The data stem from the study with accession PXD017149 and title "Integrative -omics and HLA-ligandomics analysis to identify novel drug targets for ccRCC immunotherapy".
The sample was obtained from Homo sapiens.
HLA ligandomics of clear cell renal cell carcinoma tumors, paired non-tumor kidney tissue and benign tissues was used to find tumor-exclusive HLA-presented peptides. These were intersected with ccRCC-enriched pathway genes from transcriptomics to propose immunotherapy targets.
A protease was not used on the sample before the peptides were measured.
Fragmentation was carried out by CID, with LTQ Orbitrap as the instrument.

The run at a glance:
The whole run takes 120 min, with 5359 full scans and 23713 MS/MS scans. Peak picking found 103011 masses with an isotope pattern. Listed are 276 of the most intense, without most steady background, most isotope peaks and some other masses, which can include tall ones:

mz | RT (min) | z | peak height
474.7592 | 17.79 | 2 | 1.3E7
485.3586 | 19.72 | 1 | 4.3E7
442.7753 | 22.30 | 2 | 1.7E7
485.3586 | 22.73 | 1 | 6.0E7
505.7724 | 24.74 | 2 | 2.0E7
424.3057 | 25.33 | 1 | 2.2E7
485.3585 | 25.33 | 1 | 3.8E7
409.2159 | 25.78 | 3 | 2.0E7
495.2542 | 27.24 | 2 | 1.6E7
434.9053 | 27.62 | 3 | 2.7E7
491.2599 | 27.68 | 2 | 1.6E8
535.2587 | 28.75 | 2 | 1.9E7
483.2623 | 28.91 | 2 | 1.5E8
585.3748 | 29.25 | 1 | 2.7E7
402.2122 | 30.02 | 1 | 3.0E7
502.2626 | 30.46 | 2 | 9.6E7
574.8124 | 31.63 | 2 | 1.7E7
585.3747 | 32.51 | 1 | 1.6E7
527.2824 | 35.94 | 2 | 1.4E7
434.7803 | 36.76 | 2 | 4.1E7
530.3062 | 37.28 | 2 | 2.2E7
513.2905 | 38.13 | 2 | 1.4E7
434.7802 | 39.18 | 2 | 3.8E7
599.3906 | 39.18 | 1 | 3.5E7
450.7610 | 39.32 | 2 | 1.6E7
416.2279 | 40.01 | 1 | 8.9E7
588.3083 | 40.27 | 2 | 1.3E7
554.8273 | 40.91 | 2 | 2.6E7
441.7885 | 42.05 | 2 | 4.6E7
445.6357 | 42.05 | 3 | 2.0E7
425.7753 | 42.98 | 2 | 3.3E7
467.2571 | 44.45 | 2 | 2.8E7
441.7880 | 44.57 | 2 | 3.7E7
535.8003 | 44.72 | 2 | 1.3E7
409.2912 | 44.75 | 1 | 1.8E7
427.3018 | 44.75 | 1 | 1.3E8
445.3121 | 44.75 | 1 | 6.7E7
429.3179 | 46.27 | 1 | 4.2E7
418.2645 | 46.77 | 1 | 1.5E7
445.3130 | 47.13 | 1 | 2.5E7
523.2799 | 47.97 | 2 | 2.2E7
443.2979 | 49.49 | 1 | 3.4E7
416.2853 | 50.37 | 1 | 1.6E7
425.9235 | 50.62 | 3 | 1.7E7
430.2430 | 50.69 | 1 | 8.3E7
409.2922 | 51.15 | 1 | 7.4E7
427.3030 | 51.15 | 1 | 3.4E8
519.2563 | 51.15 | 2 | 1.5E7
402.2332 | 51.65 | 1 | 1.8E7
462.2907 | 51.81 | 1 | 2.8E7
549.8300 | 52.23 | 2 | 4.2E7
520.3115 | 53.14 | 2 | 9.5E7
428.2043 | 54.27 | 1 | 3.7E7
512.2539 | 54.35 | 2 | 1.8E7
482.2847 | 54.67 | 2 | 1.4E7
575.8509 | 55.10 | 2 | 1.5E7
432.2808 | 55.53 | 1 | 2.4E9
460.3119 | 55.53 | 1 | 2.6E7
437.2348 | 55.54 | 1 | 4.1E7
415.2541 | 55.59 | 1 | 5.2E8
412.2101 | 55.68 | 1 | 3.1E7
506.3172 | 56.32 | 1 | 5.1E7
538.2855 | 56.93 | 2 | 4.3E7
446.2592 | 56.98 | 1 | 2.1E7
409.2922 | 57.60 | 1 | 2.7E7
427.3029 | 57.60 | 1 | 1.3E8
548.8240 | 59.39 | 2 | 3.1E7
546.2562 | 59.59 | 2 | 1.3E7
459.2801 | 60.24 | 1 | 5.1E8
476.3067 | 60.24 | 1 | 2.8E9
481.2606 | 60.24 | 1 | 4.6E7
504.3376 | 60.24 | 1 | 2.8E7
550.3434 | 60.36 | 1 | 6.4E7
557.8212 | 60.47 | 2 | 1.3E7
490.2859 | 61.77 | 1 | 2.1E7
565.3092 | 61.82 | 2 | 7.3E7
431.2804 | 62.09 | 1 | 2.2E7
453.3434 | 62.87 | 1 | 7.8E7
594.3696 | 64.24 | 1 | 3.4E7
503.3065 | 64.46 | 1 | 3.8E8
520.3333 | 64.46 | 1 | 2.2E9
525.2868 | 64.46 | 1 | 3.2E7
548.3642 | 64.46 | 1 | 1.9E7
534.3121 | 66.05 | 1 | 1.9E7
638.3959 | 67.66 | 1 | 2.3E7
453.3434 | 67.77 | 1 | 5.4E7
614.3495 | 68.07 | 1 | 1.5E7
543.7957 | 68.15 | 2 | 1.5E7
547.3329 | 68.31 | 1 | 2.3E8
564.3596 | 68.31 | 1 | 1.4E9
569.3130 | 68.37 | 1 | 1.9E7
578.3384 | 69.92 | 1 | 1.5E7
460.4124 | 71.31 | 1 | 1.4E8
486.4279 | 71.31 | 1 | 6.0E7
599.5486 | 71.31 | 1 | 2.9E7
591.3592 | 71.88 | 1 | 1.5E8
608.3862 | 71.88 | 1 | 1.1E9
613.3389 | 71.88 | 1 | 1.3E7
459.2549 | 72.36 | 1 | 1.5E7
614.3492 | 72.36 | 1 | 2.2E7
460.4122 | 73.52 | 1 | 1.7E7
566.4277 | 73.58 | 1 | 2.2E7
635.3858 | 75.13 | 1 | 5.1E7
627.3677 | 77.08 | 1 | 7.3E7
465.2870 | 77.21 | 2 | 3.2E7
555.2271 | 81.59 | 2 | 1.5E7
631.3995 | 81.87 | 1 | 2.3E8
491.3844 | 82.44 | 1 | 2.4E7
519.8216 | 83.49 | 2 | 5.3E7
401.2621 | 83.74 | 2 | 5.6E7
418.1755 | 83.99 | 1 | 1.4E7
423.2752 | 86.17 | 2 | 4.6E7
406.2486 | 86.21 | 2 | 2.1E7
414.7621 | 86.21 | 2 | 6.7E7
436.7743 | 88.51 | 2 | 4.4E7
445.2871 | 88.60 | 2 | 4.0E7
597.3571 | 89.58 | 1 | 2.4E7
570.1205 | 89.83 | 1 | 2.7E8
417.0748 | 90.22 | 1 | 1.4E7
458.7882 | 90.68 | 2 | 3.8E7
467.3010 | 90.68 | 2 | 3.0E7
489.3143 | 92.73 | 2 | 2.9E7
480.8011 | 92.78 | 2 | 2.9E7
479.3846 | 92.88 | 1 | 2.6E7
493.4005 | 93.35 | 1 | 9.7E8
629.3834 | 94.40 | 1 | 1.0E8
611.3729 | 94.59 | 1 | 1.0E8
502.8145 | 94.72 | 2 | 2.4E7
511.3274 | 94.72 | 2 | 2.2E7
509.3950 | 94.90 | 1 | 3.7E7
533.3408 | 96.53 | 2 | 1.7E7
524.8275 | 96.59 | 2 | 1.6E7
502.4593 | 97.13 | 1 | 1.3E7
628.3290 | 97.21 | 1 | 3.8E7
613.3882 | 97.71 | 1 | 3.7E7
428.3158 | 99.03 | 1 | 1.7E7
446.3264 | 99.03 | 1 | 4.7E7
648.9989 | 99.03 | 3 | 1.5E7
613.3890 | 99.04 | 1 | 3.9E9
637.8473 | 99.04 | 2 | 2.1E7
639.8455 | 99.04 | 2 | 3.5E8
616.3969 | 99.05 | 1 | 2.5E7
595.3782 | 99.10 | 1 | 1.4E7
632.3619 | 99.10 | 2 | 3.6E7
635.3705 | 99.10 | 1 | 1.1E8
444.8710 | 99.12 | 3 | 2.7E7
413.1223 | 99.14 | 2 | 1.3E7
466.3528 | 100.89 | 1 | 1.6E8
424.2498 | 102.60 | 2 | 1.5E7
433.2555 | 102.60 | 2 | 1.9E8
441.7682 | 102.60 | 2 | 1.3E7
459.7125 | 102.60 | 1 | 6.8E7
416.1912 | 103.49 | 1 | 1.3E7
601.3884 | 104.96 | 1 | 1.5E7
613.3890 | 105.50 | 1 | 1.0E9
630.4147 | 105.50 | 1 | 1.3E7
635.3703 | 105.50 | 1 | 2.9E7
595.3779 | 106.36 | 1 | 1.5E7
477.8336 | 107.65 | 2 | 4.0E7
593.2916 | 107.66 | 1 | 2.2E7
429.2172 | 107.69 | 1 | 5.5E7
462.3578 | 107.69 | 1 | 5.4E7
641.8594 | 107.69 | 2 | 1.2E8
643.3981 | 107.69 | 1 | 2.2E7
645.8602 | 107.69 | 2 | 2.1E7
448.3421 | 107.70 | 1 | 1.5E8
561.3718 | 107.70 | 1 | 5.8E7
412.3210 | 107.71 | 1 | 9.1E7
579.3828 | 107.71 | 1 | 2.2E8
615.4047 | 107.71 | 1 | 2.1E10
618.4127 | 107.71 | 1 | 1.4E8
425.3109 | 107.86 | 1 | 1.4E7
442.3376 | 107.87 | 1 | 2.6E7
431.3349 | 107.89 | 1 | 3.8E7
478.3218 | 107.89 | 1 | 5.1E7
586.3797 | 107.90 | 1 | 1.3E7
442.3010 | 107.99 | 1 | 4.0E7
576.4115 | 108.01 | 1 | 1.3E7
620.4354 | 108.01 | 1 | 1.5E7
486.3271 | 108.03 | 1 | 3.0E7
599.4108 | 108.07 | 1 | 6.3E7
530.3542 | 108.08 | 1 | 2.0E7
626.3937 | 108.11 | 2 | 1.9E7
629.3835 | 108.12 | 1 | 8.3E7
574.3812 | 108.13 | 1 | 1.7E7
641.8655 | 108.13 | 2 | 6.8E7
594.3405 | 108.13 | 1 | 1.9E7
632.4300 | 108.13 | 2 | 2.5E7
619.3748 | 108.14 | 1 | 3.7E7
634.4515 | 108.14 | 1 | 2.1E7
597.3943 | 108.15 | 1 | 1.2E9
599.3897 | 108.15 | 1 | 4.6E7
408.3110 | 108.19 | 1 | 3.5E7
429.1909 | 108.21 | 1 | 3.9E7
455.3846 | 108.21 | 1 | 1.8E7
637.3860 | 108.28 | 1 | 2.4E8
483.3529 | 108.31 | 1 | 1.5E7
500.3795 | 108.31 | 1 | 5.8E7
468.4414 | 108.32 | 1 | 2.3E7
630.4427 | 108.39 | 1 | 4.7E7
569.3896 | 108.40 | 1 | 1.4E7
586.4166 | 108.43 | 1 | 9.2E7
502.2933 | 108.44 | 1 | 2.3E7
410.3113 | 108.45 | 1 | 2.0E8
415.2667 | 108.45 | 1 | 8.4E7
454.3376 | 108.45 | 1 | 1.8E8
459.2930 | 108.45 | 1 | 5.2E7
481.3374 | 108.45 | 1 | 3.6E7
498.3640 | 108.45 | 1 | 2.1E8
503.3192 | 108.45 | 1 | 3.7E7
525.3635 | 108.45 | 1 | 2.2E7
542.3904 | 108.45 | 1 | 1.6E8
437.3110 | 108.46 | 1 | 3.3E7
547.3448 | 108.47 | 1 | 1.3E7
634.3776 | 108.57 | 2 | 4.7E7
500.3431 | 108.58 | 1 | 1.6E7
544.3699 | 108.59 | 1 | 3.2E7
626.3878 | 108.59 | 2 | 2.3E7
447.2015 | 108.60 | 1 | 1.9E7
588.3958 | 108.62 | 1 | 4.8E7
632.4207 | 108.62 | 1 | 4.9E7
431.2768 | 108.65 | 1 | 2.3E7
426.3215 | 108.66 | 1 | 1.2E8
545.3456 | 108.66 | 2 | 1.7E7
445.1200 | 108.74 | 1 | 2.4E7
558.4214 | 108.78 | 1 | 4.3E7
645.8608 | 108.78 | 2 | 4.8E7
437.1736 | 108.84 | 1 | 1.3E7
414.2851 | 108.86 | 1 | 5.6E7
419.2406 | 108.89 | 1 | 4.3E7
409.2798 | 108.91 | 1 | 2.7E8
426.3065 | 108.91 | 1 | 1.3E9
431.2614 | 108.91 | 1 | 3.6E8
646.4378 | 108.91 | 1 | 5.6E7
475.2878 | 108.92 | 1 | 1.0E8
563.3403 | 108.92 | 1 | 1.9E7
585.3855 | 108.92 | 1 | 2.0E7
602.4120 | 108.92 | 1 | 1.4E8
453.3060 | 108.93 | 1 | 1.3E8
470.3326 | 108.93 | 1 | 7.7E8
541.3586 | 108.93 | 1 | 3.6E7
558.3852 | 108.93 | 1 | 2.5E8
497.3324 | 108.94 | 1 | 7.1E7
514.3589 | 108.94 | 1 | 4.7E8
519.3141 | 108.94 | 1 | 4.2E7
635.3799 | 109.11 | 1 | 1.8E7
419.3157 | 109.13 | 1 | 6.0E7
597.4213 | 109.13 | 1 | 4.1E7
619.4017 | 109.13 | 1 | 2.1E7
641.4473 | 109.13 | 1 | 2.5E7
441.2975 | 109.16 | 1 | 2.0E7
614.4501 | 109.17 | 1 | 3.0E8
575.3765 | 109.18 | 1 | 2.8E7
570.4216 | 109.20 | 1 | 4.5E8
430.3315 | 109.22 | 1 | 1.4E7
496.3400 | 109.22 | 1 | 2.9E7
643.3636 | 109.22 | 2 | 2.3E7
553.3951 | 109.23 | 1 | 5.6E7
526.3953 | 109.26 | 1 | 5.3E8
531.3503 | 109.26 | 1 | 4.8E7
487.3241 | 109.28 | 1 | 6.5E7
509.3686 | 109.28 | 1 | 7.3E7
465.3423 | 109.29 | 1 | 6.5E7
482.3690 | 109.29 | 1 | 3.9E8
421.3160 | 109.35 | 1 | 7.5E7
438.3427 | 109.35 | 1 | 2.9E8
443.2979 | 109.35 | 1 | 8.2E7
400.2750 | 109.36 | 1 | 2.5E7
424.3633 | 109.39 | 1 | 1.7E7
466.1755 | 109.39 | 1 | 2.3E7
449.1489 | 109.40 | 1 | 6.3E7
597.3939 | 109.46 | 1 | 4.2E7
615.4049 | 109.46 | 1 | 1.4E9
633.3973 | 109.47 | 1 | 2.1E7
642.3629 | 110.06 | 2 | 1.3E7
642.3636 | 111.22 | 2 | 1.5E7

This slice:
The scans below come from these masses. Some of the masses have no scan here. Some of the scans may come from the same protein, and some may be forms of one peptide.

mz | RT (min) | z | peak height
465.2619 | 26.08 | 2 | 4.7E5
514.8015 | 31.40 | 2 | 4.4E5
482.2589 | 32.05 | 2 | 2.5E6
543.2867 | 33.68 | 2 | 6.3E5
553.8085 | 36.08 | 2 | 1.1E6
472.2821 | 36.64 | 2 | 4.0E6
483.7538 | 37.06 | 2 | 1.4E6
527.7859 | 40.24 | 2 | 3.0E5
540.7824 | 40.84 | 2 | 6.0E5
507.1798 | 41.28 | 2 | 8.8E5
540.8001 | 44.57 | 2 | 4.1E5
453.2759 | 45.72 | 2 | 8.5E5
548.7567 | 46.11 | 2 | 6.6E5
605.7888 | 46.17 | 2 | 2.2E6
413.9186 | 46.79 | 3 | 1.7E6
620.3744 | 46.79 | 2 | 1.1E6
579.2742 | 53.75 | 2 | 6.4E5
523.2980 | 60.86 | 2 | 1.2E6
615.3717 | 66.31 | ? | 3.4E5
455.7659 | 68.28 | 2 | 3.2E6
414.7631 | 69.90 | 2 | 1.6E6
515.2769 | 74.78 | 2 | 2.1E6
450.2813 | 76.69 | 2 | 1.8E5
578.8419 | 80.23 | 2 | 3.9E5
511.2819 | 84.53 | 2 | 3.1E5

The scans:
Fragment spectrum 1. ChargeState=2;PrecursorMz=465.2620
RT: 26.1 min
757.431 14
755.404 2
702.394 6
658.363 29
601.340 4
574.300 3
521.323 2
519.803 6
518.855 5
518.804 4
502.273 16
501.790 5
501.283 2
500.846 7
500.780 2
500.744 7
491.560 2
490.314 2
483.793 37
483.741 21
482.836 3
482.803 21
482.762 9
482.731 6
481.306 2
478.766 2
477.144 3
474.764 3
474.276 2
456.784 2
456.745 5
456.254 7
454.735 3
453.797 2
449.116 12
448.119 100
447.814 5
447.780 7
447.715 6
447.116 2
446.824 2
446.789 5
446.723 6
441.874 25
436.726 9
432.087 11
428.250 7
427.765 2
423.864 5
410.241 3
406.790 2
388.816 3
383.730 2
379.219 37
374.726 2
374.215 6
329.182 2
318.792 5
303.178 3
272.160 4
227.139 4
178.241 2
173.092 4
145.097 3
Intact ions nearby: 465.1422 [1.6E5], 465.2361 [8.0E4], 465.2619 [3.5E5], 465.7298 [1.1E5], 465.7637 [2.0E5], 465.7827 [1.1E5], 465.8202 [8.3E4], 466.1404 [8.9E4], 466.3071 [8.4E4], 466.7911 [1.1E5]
Fragment ions:
mz,ion
303.178,y2 +QR
374.215,y3 +A
502.273,y4 +Q
601.340,y5 +V
658.363,y6 +G
757.431,y7 +V
379.219,y7++
173.092,b2 +TA
272.160,b3 +V
329.182,b4 +G
428.250,b5 +V
755.404,b8 +QAQ
410.241,b5-H2O
145.097,a2
456.254,parent-H2O++
456.745,parent-NH3++
ID: TAVGVQAQR
Estimated confidence: 99%
Source protein: Voltage-dependent calcium channel gamma-like subunit (TMEM37, Q8WXS4)

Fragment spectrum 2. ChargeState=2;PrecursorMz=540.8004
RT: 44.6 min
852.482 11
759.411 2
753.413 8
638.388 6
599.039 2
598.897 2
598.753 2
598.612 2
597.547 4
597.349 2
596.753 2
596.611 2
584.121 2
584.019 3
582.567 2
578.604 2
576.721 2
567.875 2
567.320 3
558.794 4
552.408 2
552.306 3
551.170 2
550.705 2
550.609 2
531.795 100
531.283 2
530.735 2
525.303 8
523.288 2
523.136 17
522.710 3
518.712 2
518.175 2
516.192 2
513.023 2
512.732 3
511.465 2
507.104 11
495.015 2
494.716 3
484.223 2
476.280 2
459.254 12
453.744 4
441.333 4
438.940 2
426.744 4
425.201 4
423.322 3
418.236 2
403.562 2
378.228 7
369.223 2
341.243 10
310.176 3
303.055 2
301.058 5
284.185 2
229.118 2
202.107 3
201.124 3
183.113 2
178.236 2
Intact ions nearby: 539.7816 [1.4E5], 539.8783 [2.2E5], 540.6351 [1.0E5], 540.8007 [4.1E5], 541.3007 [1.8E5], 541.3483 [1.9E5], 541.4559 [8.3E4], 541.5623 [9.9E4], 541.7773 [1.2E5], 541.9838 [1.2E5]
Fragment ions:
mz,ion
310.176,y2 +YK
525.303,y4 +SK
638.388,y5 +L
753.413,y6 +D
852.482,y7 +V
426.744,y7++
476.280,y8++ +V
229.118,b2 +EV
425.201,b4-H2O
201.124,a2
531.795,parent-H2O++
ID: EVVDLSKYK
Estimated confidence: 99%
Source protein: Uveal autoantigen with coiled-coil domains and ankyrin repeats (UACA, Q9BZF9)

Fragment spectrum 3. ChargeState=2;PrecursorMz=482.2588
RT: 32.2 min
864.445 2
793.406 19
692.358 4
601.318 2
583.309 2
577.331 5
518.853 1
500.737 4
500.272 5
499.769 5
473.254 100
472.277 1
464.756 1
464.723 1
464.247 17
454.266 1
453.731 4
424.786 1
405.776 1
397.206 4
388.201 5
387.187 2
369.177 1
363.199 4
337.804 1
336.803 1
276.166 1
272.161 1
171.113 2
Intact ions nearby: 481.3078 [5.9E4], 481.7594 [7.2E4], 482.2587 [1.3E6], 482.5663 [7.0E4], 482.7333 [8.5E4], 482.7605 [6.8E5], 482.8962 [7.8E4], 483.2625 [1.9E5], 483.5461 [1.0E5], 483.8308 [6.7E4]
Fragment ions:
mz,ion
276.166,y2 +TR
363.199,y3 +S
464.247,y4 +T
577.331,y5 +I
692.358,y6 +D
793.406,y7 +T
397.206,y7++
864.445,y8 +A
171.113,b2 +VA
272.161,b3 +T
387.187,b4 +D
500.272,b5 +I
601.318,b6 +T
388.201,y7-H2O++
369.177,b4-H2O
583.309,b6-H2O
472.277,a5
473.254,parent-H2O++
ID: VATDITSTR
Estimated confidence: 99%
Source protein: Zinc finger CCCH-type antiviral protein 1 (ZC3HAV1, Q7Z2W4)

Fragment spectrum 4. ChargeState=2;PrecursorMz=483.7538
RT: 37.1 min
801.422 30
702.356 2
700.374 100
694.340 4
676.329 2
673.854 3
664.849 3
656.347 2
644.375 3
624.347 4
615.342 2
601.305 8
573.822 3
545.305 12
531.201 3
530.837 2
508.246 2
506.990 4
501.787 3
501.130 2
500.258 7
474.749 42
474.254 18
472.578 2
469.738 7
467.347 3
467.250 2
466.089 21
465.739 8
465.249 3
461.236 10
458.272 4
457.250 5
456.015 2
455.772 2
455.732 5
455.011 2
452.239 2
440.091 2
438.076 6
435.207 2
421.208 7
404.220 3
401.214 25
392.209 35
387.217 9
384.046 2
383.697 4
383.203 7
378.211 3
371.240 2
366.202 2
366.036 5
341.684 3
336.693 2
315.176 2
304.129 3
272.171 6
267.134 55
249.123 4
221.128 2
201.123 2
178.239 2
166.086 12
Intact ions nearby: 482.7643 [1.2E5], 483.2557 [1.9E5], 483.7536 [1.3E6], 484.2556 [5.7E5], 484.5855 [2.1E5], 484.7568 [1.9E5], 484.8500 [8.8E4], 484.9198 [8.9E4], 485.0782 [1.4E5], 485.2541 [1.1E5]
Fragment ions:
mz,ion
166.086,y1 +F
267.134,y2 +T
366.202,y3 +V
467.250,y4 +T
315.176,b3 +ASR
500.258,b5 +GQ
601.305,b6 +T
700.374,b7 +V
801.422,b8 +T
401.214,b8++
249.123,y2-H2O
341.684,b7-H2O++
392.209,b8-H2O++
474.749,parent-H2O++
201.123,internal TV
ID: ASRGQTVTF
Estimated confidence: 99%
Source protein: Basement membrane-specific heparan sulfate proteoglycan core protein (HSPG2, P98160)
Probable co-eluting peptide: GTYVSSVPR, charge 2, m/z 483.26; its peaks: y2 272.171, y3 371.240, b4 421.208, y4 458.272, y5 545.305, y6 644.375, b7 694.340

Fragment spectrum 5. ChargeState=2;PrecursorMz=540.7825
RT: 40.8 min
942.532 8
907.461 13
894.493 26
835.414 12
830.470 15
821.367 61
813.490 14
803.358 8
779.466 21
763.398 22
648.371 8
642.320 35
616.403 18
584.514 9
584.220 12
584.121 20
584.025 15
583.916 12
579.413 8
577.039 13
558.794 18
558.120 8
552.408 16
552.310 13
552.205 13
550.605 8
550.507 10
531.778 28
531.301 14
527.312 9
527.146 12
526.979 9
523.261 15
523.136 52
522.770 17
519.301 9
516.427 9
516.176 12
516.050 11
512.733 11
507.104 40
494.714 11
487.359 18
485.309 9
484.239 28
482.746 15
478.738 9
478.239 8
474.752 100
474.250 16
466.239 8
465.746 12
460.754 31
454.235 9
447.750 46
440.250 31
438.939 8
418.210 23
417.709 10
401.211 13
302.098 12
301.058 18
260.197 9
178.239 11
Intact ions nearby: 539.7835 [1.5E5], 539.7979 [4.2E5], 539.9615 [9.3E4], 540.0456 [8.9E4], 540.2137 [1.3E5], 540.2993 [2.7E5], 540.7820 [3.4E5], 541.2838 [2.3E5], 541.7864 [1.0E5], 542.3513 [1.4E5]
Fragment ions:
mz,ion
260.197,y2 +KL
487.359,y4 +KV
616.403,y5 +E
779.466,y6 +Y
894.493,y7 +D
447.750,y7++
302.098,b3 +GED
821.367,b7
803.358,b7-H2O
531.778,parent-H2O++
485.309,internal EKVK
ID: GEDYEKVKL
Estimated confidence: 99%
Source protein: Pre-mRNA-splicing factor SYF2 (SYF2, O95926)

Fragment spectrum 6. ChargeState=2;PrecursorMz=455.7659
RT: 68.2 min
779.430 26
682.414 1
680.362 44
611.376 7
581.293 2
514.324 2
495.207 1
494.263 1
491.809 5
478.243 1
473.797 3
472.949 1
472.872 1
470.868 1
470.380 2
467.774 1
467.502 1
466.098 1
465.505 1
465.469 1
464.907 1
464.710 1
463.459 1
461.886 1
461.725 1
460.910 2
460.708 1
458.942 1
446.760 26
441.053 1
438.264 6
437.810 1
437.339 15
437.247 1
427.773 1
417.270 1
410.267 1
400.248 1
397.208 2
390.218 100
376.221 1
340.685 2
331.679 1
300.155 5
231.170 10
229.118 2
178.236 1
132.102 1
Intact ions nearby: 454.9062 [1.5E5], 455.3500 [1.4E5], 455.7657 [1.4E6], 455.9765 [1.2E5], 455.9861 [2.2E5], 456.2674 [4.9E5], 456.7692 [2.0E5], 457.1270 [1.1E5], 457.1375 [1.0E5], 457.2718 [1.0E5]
Fragment ions:
mz,ion
132.102,y1 +L
231.170,y2 +V
417.270,y4 +SV
514.324,y5 +P
611.376,y6 +P
682.414,y7 +A
229.118,b2 +VE
300.155,b3 +A
397.208,b4 +P
494.263,b5 +P
581.293,b6 +S
680.362,b7 +V
779.430,b8 +V
446.760,parent-H2O++
ID: VEAPPSVVL
Estimated confidence: 99%
Source protein: StAR-related lipid transfer protein 13 (STARD13, Q9Y3M8)

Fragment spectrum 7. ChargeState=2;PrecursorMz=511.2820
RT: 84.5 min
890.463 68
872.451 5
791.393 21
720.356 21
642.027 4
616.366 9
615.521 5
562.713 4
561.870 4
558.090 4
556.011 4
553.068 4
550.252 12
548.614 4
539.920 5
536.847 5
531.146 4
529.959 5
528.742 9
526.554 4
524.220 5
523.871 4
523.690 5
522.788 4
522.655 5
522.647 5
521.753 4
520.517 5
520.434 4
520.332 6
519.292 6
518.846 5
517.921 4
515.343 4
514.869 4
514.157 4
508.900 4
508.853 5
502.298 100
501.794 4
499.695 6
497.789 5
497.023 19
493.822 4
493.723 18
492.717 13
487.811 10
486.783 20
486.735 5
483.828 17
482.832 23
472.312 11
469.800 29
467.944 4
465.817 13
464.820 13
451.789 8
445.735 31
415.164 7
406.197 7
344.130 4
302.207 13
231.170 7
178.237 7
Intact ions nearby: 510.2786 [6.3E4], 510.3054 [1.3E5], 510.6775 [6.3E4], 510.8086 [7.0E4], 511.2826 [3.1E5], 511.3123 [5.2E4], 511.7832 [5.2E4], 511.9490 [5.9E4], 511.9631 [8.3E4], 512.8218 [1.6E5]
Fragment ions:
mz,ion
231.170,y2 +VL
302.207,y3 +A
472.312,y5 +GL
616.366,y7 +GS
406.197,b3 +YEL
550.252,b5 +GS
720.356,b7 +GL
791.393,b8 +A
890.463,b9 +V
872.451,b9-H2O
ID: YELGSGLAVL
Estimated confidence: 99%
Source protein: Basement membrane-specific heparan sulfate proteoglycan core protein (HSPG2, P98160)

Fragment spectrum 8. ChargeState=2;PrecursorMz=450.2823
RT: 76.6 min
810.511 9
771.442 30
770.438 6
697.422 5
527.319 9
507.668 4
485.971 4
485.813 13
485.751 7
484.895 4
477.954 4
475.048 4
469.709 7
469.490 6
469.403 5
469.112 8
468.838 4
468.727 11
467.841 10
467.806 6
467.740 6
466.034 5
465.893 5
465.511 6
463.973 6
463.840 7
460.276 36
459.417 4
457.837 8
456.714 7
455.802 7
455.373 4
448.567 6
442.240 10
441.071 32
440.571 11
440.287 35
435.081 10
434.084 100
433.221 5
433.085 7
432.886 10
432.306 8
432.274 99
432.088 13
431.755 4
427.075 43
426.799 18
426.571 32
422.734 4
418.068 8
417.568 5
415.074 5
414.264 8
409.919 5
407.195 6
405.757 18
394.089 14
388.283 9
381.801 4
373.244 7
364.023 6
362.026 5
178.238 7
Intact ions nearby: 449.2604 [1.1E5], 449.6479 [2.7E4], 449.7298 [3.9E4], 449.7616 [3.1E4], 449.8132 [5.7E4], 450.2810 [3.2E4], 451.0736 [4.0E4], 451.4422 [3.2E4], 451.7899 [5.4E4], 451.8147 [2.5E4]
Fragment ions:
mz,ion
373.244,y4
460.276,y5 +S
440.287,b5
527.319,b6 +S
697.422,b8 +VA
810.511,b9 +L
ID: ALLAASVALA
Estimated confidence: 90%
Source protein: Neuronal pentraxin-2 (NPTX2, P47972)

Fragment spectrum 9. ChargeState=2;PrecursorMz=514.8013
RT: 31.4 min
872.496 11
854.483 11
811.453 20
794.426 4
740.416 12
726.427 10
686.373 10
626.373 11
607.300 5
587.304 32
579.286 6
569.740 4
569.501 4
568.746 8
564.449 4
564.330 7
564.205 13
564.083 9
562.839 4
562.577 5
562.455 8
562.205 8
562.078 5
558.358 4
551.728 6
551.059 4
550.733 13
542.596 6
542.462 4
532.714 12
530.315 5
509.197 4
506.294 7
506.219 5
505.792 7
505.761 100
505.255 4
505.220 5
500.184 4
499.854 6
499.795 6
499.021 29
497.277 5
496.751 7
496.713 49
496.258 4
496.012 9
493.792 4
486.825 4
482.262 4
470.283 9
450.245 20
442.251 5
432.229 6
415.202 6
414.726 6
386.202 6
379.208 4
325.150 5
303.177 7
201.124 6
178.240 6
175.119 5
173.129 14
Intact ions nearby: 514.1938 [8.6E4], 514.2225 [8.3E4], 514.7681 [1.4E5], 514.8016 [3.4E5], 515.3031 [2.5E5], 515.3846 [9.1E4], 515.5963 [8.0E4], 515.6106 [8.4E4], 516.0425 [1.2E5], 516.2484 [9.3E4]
Fragment ions:
mz,ion
175.119,y1 +R
303.177,y2 +Q
530.315,y4 +AR
201.124,b2 +SL
386.202,b4 +AN
726.427,b7 +IAR
854.483,b8 +Q
442.251,y3-NH3
626.373,y5-NH3
740.416,y6-NH3
811.453,y7-NH3
482.262,b5-NH3
173.129,a2
505.792,parent-H2O++
506.294,parent-H2O++ M+1
ID: SLANIARQR
Estimated confidence: 99%
Source protein: Symplekin (SYMPK, Q92797)

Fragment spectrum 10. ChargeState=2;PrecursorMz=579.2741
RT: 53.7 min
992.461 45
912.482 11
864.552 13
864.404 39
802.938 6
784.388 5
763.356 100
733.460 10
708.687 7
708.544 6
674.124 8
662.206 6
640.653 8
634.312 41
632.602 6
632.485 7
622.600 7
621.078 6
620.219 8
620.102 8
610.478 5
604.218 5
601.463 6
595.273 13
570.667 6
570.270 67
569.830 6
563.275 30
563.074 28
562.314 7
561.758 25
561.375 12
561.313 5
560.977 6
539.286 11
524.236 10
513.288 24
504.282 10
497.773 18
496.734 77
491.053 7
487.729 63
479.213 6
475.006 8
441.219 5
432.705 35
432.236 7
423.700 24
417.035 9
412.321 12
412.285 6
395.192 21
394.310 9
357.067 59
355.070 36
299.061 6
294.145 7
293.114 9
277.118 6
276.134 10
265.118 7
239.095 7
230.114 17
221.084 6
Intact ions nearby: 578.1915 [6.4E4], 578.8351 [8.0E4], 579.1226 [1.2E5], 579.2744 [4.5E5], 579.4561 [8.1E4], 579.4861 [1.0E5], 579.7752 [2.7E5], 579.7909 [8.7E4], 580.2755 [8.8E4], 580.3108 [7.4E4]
Fragment ions:
mz,ion
294.145,y2 +QF
395.192,y3 +T
524.236,y4 +E
595.273,y5 +A
432.236,b3 +RQF
563.275,b4 +M
634.312,b5 +A
763.356,b6 +E
864.404,b7 +T
432.705,b7++
992.461,b8 +Q
496.734,b8++
276.134,y2-H2O
277.118,y2-NH3
423.700,b7-H2O++
487.729,b8-H2O++
570.270,parent-H2O++
230.114,internal TQ
ID: RQFMAETQF
Estimated confidence: 99%
Source protein: Caprin-1 (CAPRIN1, Q14444)

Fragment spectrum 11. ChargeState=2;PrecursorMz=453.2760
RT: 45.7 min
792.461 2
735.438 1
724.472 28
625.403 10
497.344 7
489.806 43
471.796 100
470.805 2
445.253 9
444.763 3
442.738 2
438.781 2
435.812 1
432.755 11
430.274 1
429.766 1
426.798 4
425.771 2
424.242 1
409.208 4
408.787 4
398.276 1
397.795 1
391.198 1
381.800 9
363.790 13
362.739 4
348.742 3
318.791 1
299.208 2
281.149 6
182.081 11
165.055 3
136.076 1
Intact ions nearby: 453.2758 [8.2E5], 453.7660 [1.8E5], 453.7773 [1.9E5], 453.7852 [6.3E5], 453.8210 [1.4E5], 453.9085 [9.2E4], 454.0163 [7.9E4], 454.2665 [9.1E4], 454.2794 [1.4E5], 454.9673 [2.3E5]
Fragment ions:
mz,ion
182.081,y1 +Y
281.149,y2 +V
409.208,y3 +Q
735.438,y6 +KVV
792.461,y7 +G
299.208,b3 +IGK
398.276,b4 +V
497.344,b5 +V
625.403,b6 +Q
724.472,b7 +V
362.739,b7++
391.198,y3-H2O
444.763,parent-NH3++
136.076,imm Y
ID: IGKVVQVY
Estimated confidence: 99%
Source protein: Ribosomal protein uL24-like (RPL26L1, Q9UNX3) (or a close relative)

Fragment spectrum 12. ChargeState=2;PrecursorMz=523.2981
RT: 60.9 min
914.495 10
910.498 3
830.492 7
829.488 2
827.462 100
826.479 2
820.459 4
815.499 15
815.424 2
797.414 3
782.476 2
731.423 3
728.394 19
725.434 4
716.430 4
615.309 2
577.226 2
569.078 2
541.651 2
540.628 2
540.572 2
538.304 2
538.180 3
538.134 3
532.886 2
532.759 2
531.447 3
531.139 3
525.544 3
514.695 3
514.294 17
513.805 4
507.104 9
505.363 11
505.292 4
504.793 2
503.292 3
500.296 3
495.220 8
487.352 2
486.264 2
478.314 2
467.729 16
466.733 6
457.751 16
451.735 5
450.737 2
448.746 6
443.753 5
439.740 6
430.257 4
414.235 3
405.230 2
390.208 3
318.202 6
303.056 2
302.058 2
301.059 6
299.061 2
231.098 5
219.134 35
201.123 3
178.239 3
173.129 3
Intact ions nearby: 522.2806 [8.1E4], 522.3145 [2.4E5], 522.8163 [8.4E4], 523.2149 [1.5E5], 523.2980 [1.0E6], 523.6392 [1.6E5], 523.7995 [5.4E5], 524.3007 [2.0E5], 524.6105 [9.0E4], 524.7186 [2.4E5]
Fragment ions:
mz,ion
219.134,y2 +SL
318.202,y3 +V
716.430,y6 +REL
815.499,y7 +V
231.098,b2 +TE
486.264,b4 +VR
615.309,b5 +E
728.394,b6 +L
827.462,b7 +V
414.235,b7++
914.495,b8 +S
457.751,b8++
201.123,y2-H2O
405.230,b7-H2O++
448.746,b8-H2O++
514.294,parent-H2O++
ID: TEVRELVSL
Estimated confidence: 99%
Source protein: Cytoskeleton-associated protein 4 (CKAP4, Q07065)

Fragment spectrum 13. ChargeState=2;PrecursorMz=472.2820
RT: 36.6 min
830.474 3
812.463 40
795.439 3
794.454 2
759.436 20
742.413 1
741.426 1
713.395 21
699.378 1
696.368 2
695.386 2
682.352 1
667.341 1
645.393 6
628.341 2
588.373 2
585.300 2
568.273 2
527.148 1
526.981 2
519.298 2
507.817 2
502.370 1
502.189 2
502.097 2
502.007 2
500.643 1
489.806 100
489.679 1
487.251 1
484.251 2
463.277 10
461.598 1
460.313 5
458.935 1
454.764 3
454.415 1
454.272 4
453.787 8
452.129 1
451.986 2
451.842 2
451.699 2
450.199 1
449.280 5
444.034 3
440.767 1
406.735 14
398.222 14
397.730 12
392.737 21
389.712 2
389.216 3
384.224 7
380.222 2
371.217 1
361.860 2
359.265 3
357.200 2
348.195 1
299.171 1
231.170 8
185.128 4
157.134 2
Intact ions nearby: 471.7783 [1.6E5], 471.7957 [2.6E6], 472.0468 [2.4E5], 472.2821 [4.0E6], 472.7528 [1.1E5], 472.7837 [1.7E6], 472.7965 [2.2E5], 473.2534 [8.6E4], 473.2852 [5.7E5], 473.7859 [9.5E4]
Fragment ions:
mz,ion
231.170,y2 +VL
359.265,y3 +K
460.313,y4 +T
588.373,y5 +Q
645.393,y6 +G
759.436,y7 +N
380.222,y7++
830.474,y8 +A
185.128,b2 +LA
299.171,b3 +N
484.251,b5 +GQ
585.300,b6 +T
713.395,b7 +K
357.200,b7++
812.463,b8 +V
406.735,b8++
741.426,y7-H2O
742.413,y7-NH3
371.217,y7-H2O++
568.273,b6-NH3
695.386,b7-H2O
696.368,b7-NH3
348.195,b7-H2O++
794.454,b8-H2O
795.439,b8-NH3
397.730,b8-H2O++
398.222,b8-NH3++
157.134,a2
463.277,parent-H2O++
ID: LANGQTKVL
Estimated confidence: 99%
Source protein: Thioredoxin-interacting protein (TXNIP, Q9H3M7)

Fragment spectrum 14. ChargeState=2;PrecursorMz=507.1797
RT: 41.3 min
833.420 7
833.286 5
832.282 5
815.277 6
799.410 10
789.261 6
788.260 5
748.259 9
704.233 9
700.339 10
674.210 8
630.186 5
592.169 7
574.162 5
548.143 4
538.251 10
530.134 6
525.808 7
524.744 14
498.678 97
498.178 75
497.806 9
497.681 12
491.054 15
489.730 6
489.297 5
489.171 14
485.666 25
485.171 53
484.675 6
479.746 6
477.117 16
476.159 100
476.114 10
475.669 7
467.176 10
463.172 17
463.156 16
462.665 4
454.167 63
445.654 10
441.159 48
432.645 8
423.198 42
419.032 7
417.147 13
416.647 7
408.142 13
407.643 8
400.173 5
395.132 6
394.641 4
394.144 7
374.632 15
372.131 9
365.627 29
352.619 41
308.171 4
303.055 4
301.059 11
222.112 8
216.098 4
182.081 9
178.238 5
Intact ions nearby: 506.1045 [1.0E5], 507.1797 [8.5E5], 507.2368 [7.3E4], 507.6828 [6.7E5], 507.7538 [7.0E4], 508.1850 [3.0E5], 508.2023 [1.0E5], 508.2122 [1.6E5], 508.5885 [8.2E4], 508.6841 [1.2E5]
Fragment ions:
mz,ion
182.081,y1 +Y
674.210,b6
832.282,b8 +GT
498.178,parent-H2O++
833.286,b8 M+1
ID: PECNDDGTY
Estimated confidence: 75%
Source protein: SPARC-related modular calcium-binding protein 2 (SMOC2, Q9H3U7), if the peptide is right

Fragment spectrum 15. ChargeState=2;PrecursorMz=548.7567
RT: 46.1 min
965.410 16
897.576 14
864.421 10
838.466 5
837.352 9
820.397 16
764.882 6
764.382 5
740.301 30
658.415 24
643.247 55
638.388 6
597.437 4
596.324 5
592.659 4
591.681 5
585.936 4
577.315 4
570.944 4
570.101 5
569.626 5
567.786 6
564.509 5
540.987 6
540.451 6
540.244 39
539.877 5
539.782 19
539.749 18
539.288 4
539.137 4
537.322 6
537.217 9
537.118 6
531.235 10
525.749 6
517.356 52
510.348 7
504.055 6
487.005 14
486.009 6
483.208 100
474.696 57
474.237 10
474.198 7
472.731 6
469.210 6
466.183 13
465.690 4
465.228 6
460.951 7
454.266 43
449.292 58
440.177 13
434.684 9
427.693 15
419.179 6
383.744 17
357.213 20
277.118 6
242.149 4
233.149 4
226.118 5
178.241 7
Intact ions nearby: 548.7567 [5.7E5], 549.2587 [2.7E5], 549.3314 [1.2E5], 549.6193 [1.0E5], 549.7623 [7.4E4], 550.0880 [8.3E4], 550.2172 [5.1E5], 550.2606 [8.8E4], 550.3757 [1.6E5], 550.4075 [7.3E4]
Fragment ions:
mz,ion
357.213,y3 +PQL
454.266,y4 +P
820.397,y7 +DHN
277.118,b2 +FE
643.247,b5 +DHN
740.301,b6 +P
837.352,b7 +P
419.179,b7++
965.410,b8 +Q
483.208,b8++
242.149,y2-H2O
474.696,b8-NH3++
539.749,parent-H2O++
540.244,parent-NH3++
226.118,internal PQ
ID: FEDHNPPQL
Estimated confidence: 99%
Source protein: Phosphatidylinositol 3,4,5-trisphosphate 3-phosphatase and dual-specificity protein phosphatase PTEN (PTEN, P60484)

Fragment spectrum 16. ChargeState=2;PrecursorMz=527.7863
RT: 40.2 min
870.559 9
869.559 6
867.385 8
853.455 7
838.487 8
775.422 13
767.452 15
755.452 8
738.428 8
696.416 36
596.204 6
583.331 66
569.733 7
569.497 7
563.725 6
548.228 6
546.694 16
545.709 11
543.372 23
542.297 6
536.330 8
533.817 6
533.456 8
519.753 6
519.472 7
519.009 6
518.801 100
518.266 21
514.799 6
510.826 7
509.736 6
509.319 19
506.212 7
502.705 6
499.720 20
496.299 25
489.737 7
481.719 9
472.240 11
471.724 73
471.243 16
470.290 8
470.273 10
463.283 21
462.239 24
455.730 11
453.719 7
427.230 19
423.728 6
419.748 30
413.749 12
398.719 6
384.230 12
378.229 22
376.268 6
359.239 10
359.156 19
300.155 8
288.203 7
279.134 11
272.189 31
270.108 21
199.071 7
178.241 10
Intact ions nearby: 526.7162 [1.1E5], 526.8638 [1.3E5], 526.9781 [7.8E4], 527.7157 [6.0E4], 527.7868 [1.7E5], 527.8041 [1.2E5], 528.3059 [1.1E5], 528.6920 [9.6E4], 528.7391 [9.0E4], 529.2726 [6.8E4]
Fragment ions:
mz,ion
288.203,y2 +RL
359.239,y3 +A
496.299,y4 +H
583.331,y5 +S
696.416,y6 +L
767.452,y7 +A
384.230,y7++
838.487,y8 +A
419.748,y8++
470.273,y9++ +T
359.156,b4
472.240,b5 +L
462.239,b9++
199.071,b2-H2O
270.108,b3-H2O
ID: DTAALSHARL
Estimated confidence: 99%
Source protein: Microtubule-associated serine/threonine-protein kinase 3 (MAST3, O60307)

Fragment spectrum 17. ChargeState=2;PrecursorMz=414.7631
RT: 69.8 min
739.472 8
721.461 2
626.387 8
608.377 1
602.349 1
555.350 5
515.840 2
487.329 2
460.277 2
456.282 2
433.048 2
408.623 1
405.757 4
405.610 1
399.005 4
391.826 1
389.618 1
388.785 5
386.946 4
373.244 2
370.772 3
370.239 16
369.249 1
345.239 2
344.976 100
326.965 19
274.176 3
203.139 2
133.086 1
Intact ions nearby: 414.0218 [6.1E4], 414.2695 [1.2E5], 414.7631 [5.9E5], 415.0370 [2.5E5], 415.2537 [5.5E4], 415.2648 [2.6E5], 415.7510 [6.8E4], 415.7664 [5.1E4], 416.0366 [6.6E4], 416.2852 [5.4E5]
Against scan 8, this peptide measures about 71.04 Da lighter. Shared peaks include scan 8's y4 and y5. Moved by the same mass: that scan's b5 to 369.249 (b4 here), b6 to 456.282 (b5 here), b8 to 626.387 (b7 here), b9 to 739.472 (b8 here).
Fragment ions:
mz,ion
203.139,y2 +LA
274.176,y3 +A
373.244,y4 +V
460.277,y5 +S
602.349,y7 +AA
369.249,b4
456.282,b5 +S
555.350,b6 +V
626.387,b7 +A
739.472,b8 +L
608.377,b7-H2O
721.461,b8-H2O
405.757,parent-H2O++
ID: LLAASVALA
Estimated confidence: 99%
Source protein: Neuronal pentraxin-2 (NPTX2, P47972)

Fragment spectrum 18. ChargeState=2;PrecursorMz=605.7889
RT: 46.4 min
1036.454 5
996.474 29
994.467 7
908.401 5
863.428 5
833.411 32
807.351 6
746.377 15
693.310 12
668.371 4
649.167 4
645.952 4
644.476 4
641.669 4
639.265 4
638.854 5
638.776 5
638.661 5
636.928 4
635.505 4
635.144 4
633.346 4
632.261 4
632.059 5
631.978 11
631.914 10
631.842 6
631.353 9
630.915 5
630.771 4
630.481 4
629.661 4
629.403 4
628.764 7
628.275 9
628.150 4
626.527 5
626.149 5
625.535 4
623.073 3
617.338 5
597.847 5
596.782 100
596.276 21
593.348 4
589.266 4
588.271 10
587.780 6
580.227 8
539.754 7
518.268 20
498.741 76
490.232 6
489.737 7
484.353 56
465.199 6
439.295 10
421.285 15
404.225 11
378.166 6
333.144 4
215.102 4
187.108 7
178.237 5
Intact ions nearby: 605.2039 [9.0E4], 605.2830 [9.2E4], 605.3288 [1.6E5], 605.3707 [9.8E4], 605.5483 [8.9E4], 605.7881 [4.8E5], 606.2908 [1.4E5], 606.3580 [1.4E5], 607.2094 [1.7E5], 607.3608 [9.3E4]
Fragment ions:
mz,ion
404.225,y3 +TQR
518.268,y4 +N
631.353,y5 +L
746.377,y6 +D
833.411,y7 +S
996.474,y8 +Y
498.741,y8++
215.102,b2 +DV
378.166,b3 +Y
465.199,b4 +S
580.227,b5 +D
693.310,b6 +L
807.351,b7 +N
908.401,b8 +T
1036.454,b9 +Q
489.737,y8-H2O++
490.232,y8-NH3++
187.108,a2
596.782,parent-H2O++
ID: DVYSDLNTQR
Estimated confidence: 99%
Source protein: TYRO protein tyrosine kinase-binding protein (TYROBP, O43914)

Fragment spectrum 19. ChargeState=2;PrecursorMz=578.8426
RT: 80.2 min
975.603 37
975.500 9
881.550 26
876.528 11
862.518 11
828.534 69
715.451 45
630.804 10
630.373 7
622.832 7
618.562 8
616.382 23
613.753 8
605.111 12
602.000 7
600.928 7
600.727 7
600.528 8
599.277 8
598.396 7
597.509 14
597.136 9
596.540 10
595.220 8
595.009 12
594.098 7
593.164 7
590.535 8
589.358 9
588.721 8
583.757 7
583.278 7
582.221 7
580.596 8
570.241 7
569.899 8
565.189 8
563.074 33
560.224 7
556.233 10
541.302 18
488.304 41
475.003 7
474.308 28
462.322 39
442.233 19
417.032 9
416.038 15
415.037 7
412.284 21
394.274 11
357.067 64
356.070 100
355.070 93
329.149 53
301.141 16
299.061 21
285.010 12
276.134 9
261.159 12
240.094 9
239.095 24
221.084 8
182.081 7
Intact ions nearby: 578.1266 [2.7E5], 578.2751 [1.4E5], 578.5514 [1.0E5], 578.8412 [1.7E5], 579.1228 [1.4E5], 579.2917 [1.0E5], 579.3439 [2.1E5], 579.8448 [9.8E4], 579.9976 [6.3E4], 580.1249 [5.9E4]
Fragment ions:
mz,ion
182.081,y1 +Y
329.149,y2 +F
442.233,y3 +L
541.302,y4 +V
881.550,y7 +KIV
276.134,b2 +FQ
616.382,b5 +KIV
715.451,b6 +V
828.534,b7 +L
975.603,b8 +F
488.304,b8++
ID: FQKIVVLFY
Estimated confidence: 99%
Source protein: eIF5-mimic protein 2 (BZW1, Q7L1Q6) (or a close relative)

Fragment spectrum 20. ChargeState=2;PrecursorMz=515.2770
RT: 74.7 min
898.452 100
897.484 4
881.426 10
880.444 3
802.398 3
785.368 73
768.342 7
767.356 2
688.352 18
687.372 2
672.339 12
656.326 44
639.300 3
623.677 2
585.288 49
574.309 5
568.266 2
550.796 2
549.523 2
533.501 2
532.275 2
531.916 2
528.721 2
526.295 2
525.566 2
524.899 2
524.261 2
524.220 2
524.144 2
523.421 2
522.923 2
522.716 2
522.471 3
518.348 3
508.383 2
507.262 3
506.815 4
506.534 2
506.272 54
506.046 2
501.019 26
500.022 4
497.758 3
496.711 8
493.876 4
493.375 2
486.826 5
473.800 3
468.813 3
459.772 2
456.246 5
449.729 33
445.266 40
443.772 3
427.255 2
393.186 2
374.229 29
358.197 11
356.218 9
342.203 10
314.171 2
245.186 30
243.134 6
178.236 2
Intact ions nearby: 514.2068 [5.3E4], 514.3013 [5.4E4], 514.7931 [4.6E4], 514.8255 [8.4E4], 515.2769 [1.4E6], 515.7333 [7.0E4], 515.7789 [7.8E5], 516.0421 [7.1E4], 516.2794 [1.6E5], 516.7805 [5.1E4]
Fragment ions:
mz,ion
245.186,y2 +LL
374.229,y3 +E
445.266,y4 +A
574.309,y5 +E
688.352,y6 +N
243.134,b2 +LE
342.203,b3 +V
456.246,b4 +N
585.288,b5 +E
656.326,b6 +A
785.368,b7 +E
898.452,b8 +L
356.218,y3-H2O
427.255,y4-H2O
568.266,b5-NH3
639.300,b6-NH3
767.356,b7-H2O
768.342,b7-NH3
880.444,b8-H2O
881.426,b8-NH3
506.272,parent-H2O++
314.171,internal AEL
ID: LEVNEAELL
Estimated confidence: 99%
Source protein: Caveolae-associated protein 1 (CAVIN1, Q6NZI2)

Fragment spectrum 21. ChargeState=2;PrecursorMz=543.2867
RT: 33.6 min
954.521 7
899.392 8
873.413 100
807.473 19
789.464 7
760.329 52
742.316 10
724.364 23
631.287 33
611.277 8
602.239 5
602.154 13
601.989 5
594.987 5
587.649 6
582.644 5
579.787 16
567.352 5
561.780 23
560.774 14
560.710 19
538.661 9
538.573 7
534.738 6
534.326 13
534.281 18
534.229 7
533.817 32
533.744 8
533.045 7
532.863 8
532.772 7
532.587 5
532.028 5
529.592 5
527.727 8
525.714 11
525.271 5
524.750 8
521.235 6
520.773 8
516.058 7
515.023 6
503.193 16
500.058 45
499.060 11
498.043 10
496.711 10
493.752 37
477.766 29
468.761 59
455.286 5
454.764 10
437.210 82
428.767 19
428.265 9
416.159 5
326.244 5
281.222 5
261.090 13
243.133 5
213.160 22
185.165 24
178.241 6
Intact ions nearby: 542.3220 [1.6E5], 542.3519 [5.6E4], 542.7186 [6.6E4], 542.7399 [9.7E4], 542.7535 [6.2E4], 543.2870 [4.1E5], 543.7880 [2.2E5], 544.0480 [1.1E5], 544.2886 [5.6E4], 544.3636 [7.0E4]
Fragment ions:
mz,ion
416.159,y3 +HEM
503.193,y4 +S
631.287,y5 +K
760.329,y6 +E
873.413,y7 +I
437.210,y7++
493.752,y8++ +L
213.160,b2 +VL
326.244,b3 +I
455.286,b4 +E
807.473,b7 +KSH
468.761,b8++ +E
261.090,y2-H2O
742.316,y6-H2O
789.464,b7-H2O
185.165,a2
534.281,parent-H2O++
243.133,internal IE
ID: VLIEKSHEM
Estimated confidence: 99%
Source protein: Uveal autoantigen with coiled-coil domains and ankyrin repeats (UACA, Q9BZF9)

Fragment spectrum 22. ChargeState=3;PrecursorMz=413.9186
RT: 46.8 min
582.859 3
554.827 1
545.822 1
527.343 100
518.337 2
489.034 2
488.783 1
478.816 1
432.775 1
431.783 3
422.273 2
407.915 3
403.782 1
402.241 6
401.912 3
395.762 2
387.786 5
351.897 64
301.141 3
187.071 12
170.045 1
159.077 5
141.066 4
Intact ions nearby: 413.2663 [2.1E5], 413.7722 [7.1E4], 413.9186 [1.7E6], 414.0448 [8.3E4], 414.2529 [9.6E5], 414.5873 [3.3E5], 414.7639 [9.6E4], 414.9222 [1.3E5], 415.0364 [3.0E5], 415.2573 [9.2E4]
Fragment ions:
mz,ion
422.273,y8++
478.816,y9++ +I
527.343,y10++ +P
351.897,y10+++
187.071,b2 +GE
554.827,b11++
518.337,y10-H2O++
582.859,y11-H2O++
545.822,b11-H2O++
159.077,a2
407.915,parent-H2O+++
ID: GEPIGRGTKVIL
Estimated confidence: 90%
Source protein: Heat shock protein HSP 90-beta (HSP90AB1, P08238) (or a close relative)

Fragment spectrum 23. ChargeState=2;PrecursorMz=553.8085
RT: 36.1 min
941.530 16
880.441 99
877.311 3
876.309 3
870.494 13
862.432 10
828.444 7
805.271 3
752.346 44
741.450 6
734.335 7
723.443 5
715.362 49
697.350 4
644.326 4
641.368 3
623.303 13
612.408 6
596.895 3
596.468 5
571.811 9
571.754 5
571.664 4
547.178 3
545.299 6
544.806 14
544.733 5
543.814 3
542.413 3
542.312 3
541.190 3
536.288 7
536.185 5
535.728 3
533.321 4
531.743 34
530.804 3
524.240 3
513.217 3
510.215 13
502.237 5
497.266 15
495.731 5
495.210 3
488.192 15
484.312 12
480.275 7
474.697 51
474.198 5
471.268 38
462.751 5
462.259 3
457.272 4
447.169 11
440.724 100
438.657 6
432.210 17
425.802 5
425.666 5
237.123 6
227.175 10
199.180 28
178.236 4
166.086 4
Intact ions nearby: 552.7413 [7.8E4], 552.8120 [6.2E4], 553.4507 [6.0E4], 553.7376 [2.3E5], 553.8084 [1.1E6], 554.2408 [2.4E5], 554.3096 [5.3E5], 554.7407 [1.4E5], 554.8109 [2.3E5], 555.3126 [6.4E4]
Fragment ions:
mz,ion
166.086,y1 +F
237.123,y2 +A
495.210,y4 +EE
623.303,y5 +K
752.346,y6 +E
880.441,y7 +K
440.724,y7++
497.266,y8++ +I
227.175,b2 +LI
484.312,b4 +KE
612.408,b5 +K
741.450,b6 +E
870.494,b7 +E
941.530,b8 +A
471.268,b8++
734.335,y6-H2O
862.432,y7-H2O
432.210,y7-NH3++
723.443,b6-H2O
462.259,b8-H2O++
462.751,b8-NH3++
199.180,a2
544.806,parent-H2O++
545.299,parent-NH3++
ID: LIKEKEEAF
Estimated confidence: 99%
Source protein: Formin-like protein 3 (FMNL3, Q8IVF7)

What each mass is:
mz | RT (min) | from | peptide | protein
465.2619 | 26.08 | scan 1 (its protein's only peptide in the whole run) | TAVGVQAQR | TMEM37 (rests on one peptide)
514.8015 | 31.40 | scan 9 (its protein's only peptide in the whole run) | SLANIARQR | SYMPK (rests on one peptide)
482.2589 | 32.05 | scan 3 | VATDITSTR | ZC3HAV1
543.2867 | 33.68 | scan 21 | VLIEKSHEM | UACA
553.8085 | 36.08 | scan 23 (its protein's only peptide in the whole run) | LIKEKEEAF | FMNL3 (rests on one peptide)
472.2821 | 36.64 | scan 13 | LANGQTKVL | TXNIP
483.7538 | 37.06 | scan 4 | ASRGQTVTF | HSPG2
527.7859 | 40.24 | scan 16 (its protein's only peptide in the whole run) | DTAALSHARL | MAST3 (rests on one peptide)
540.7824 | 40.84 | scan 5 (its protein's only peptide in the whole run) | GEDYEKVKL | SYF2 (rests on one peptide)
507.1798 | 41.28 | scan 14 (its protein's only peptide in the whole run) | PECNDDGTY (uncertain) | SMOC2, if the peptide is right (rests on one peptide)
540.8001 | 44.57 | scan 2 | EVVDLSKYK | UACA
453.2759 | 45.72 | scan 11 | IGKVVQVY | RPL26L1 (or a close relative)
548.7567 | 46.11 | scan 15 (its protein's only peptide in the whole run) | FEDHNPPQL | PTEN (rests on one peptide)
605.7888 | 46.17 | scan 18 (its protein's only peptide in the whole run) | DVYSDLNTQR | TYROBP (rests on one peptide)
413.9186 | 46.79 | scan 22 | GEPIGRGTKVIL | HSP90AB1 (or a close relative)
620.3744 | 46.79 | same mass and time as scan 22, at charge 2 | GEPIGRGTKVIL | HSP90AB1 (or a close relative)
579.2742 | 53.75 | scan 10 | RQFMAETQF | CAPRIN1
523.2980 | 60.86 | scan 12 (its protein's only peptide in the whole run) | TEVRELVSL | CKAP4 (rests on one peptide)
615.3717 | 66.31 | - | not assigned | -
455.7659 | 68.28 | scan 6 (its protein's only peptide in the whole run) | VEAPPSVVL | STARD13 (rests on one peptide)
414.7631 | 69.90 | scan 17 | LLAASVALA | NPTX2
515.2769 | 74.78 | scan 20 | LEVNEAELL | CAVIN1
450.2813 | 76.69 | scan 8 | ALLAASVALA | NPTX2
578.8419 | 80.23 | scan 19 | FQKIVVLFY | BZW1 (or a close relative)
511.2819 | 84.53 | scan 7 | YELGSGLAVL | HSPG2

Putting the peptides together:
- Scans 2 and 21: 2 peptides of Uveal autoantigen with coiled-coil domains and ankyrin repeats (UACA, Q9BZF9). These scans cover residues 1049-1057 and 1222-1230 of its 1416 residues.
- Scans 4 and 7: 2 peptides of Basement membrane-specific heparan sulfate proteoglycan core protein (HSPG2, P98160). These scans cover residues 418-426 and 3993-4002 of its 4391 residues.
- Scans 8 and 17: 2 peptides of Neuronal pentraxin-2 (NPTX2, P47972). These scans cover residues 3-12 of its 431 residues.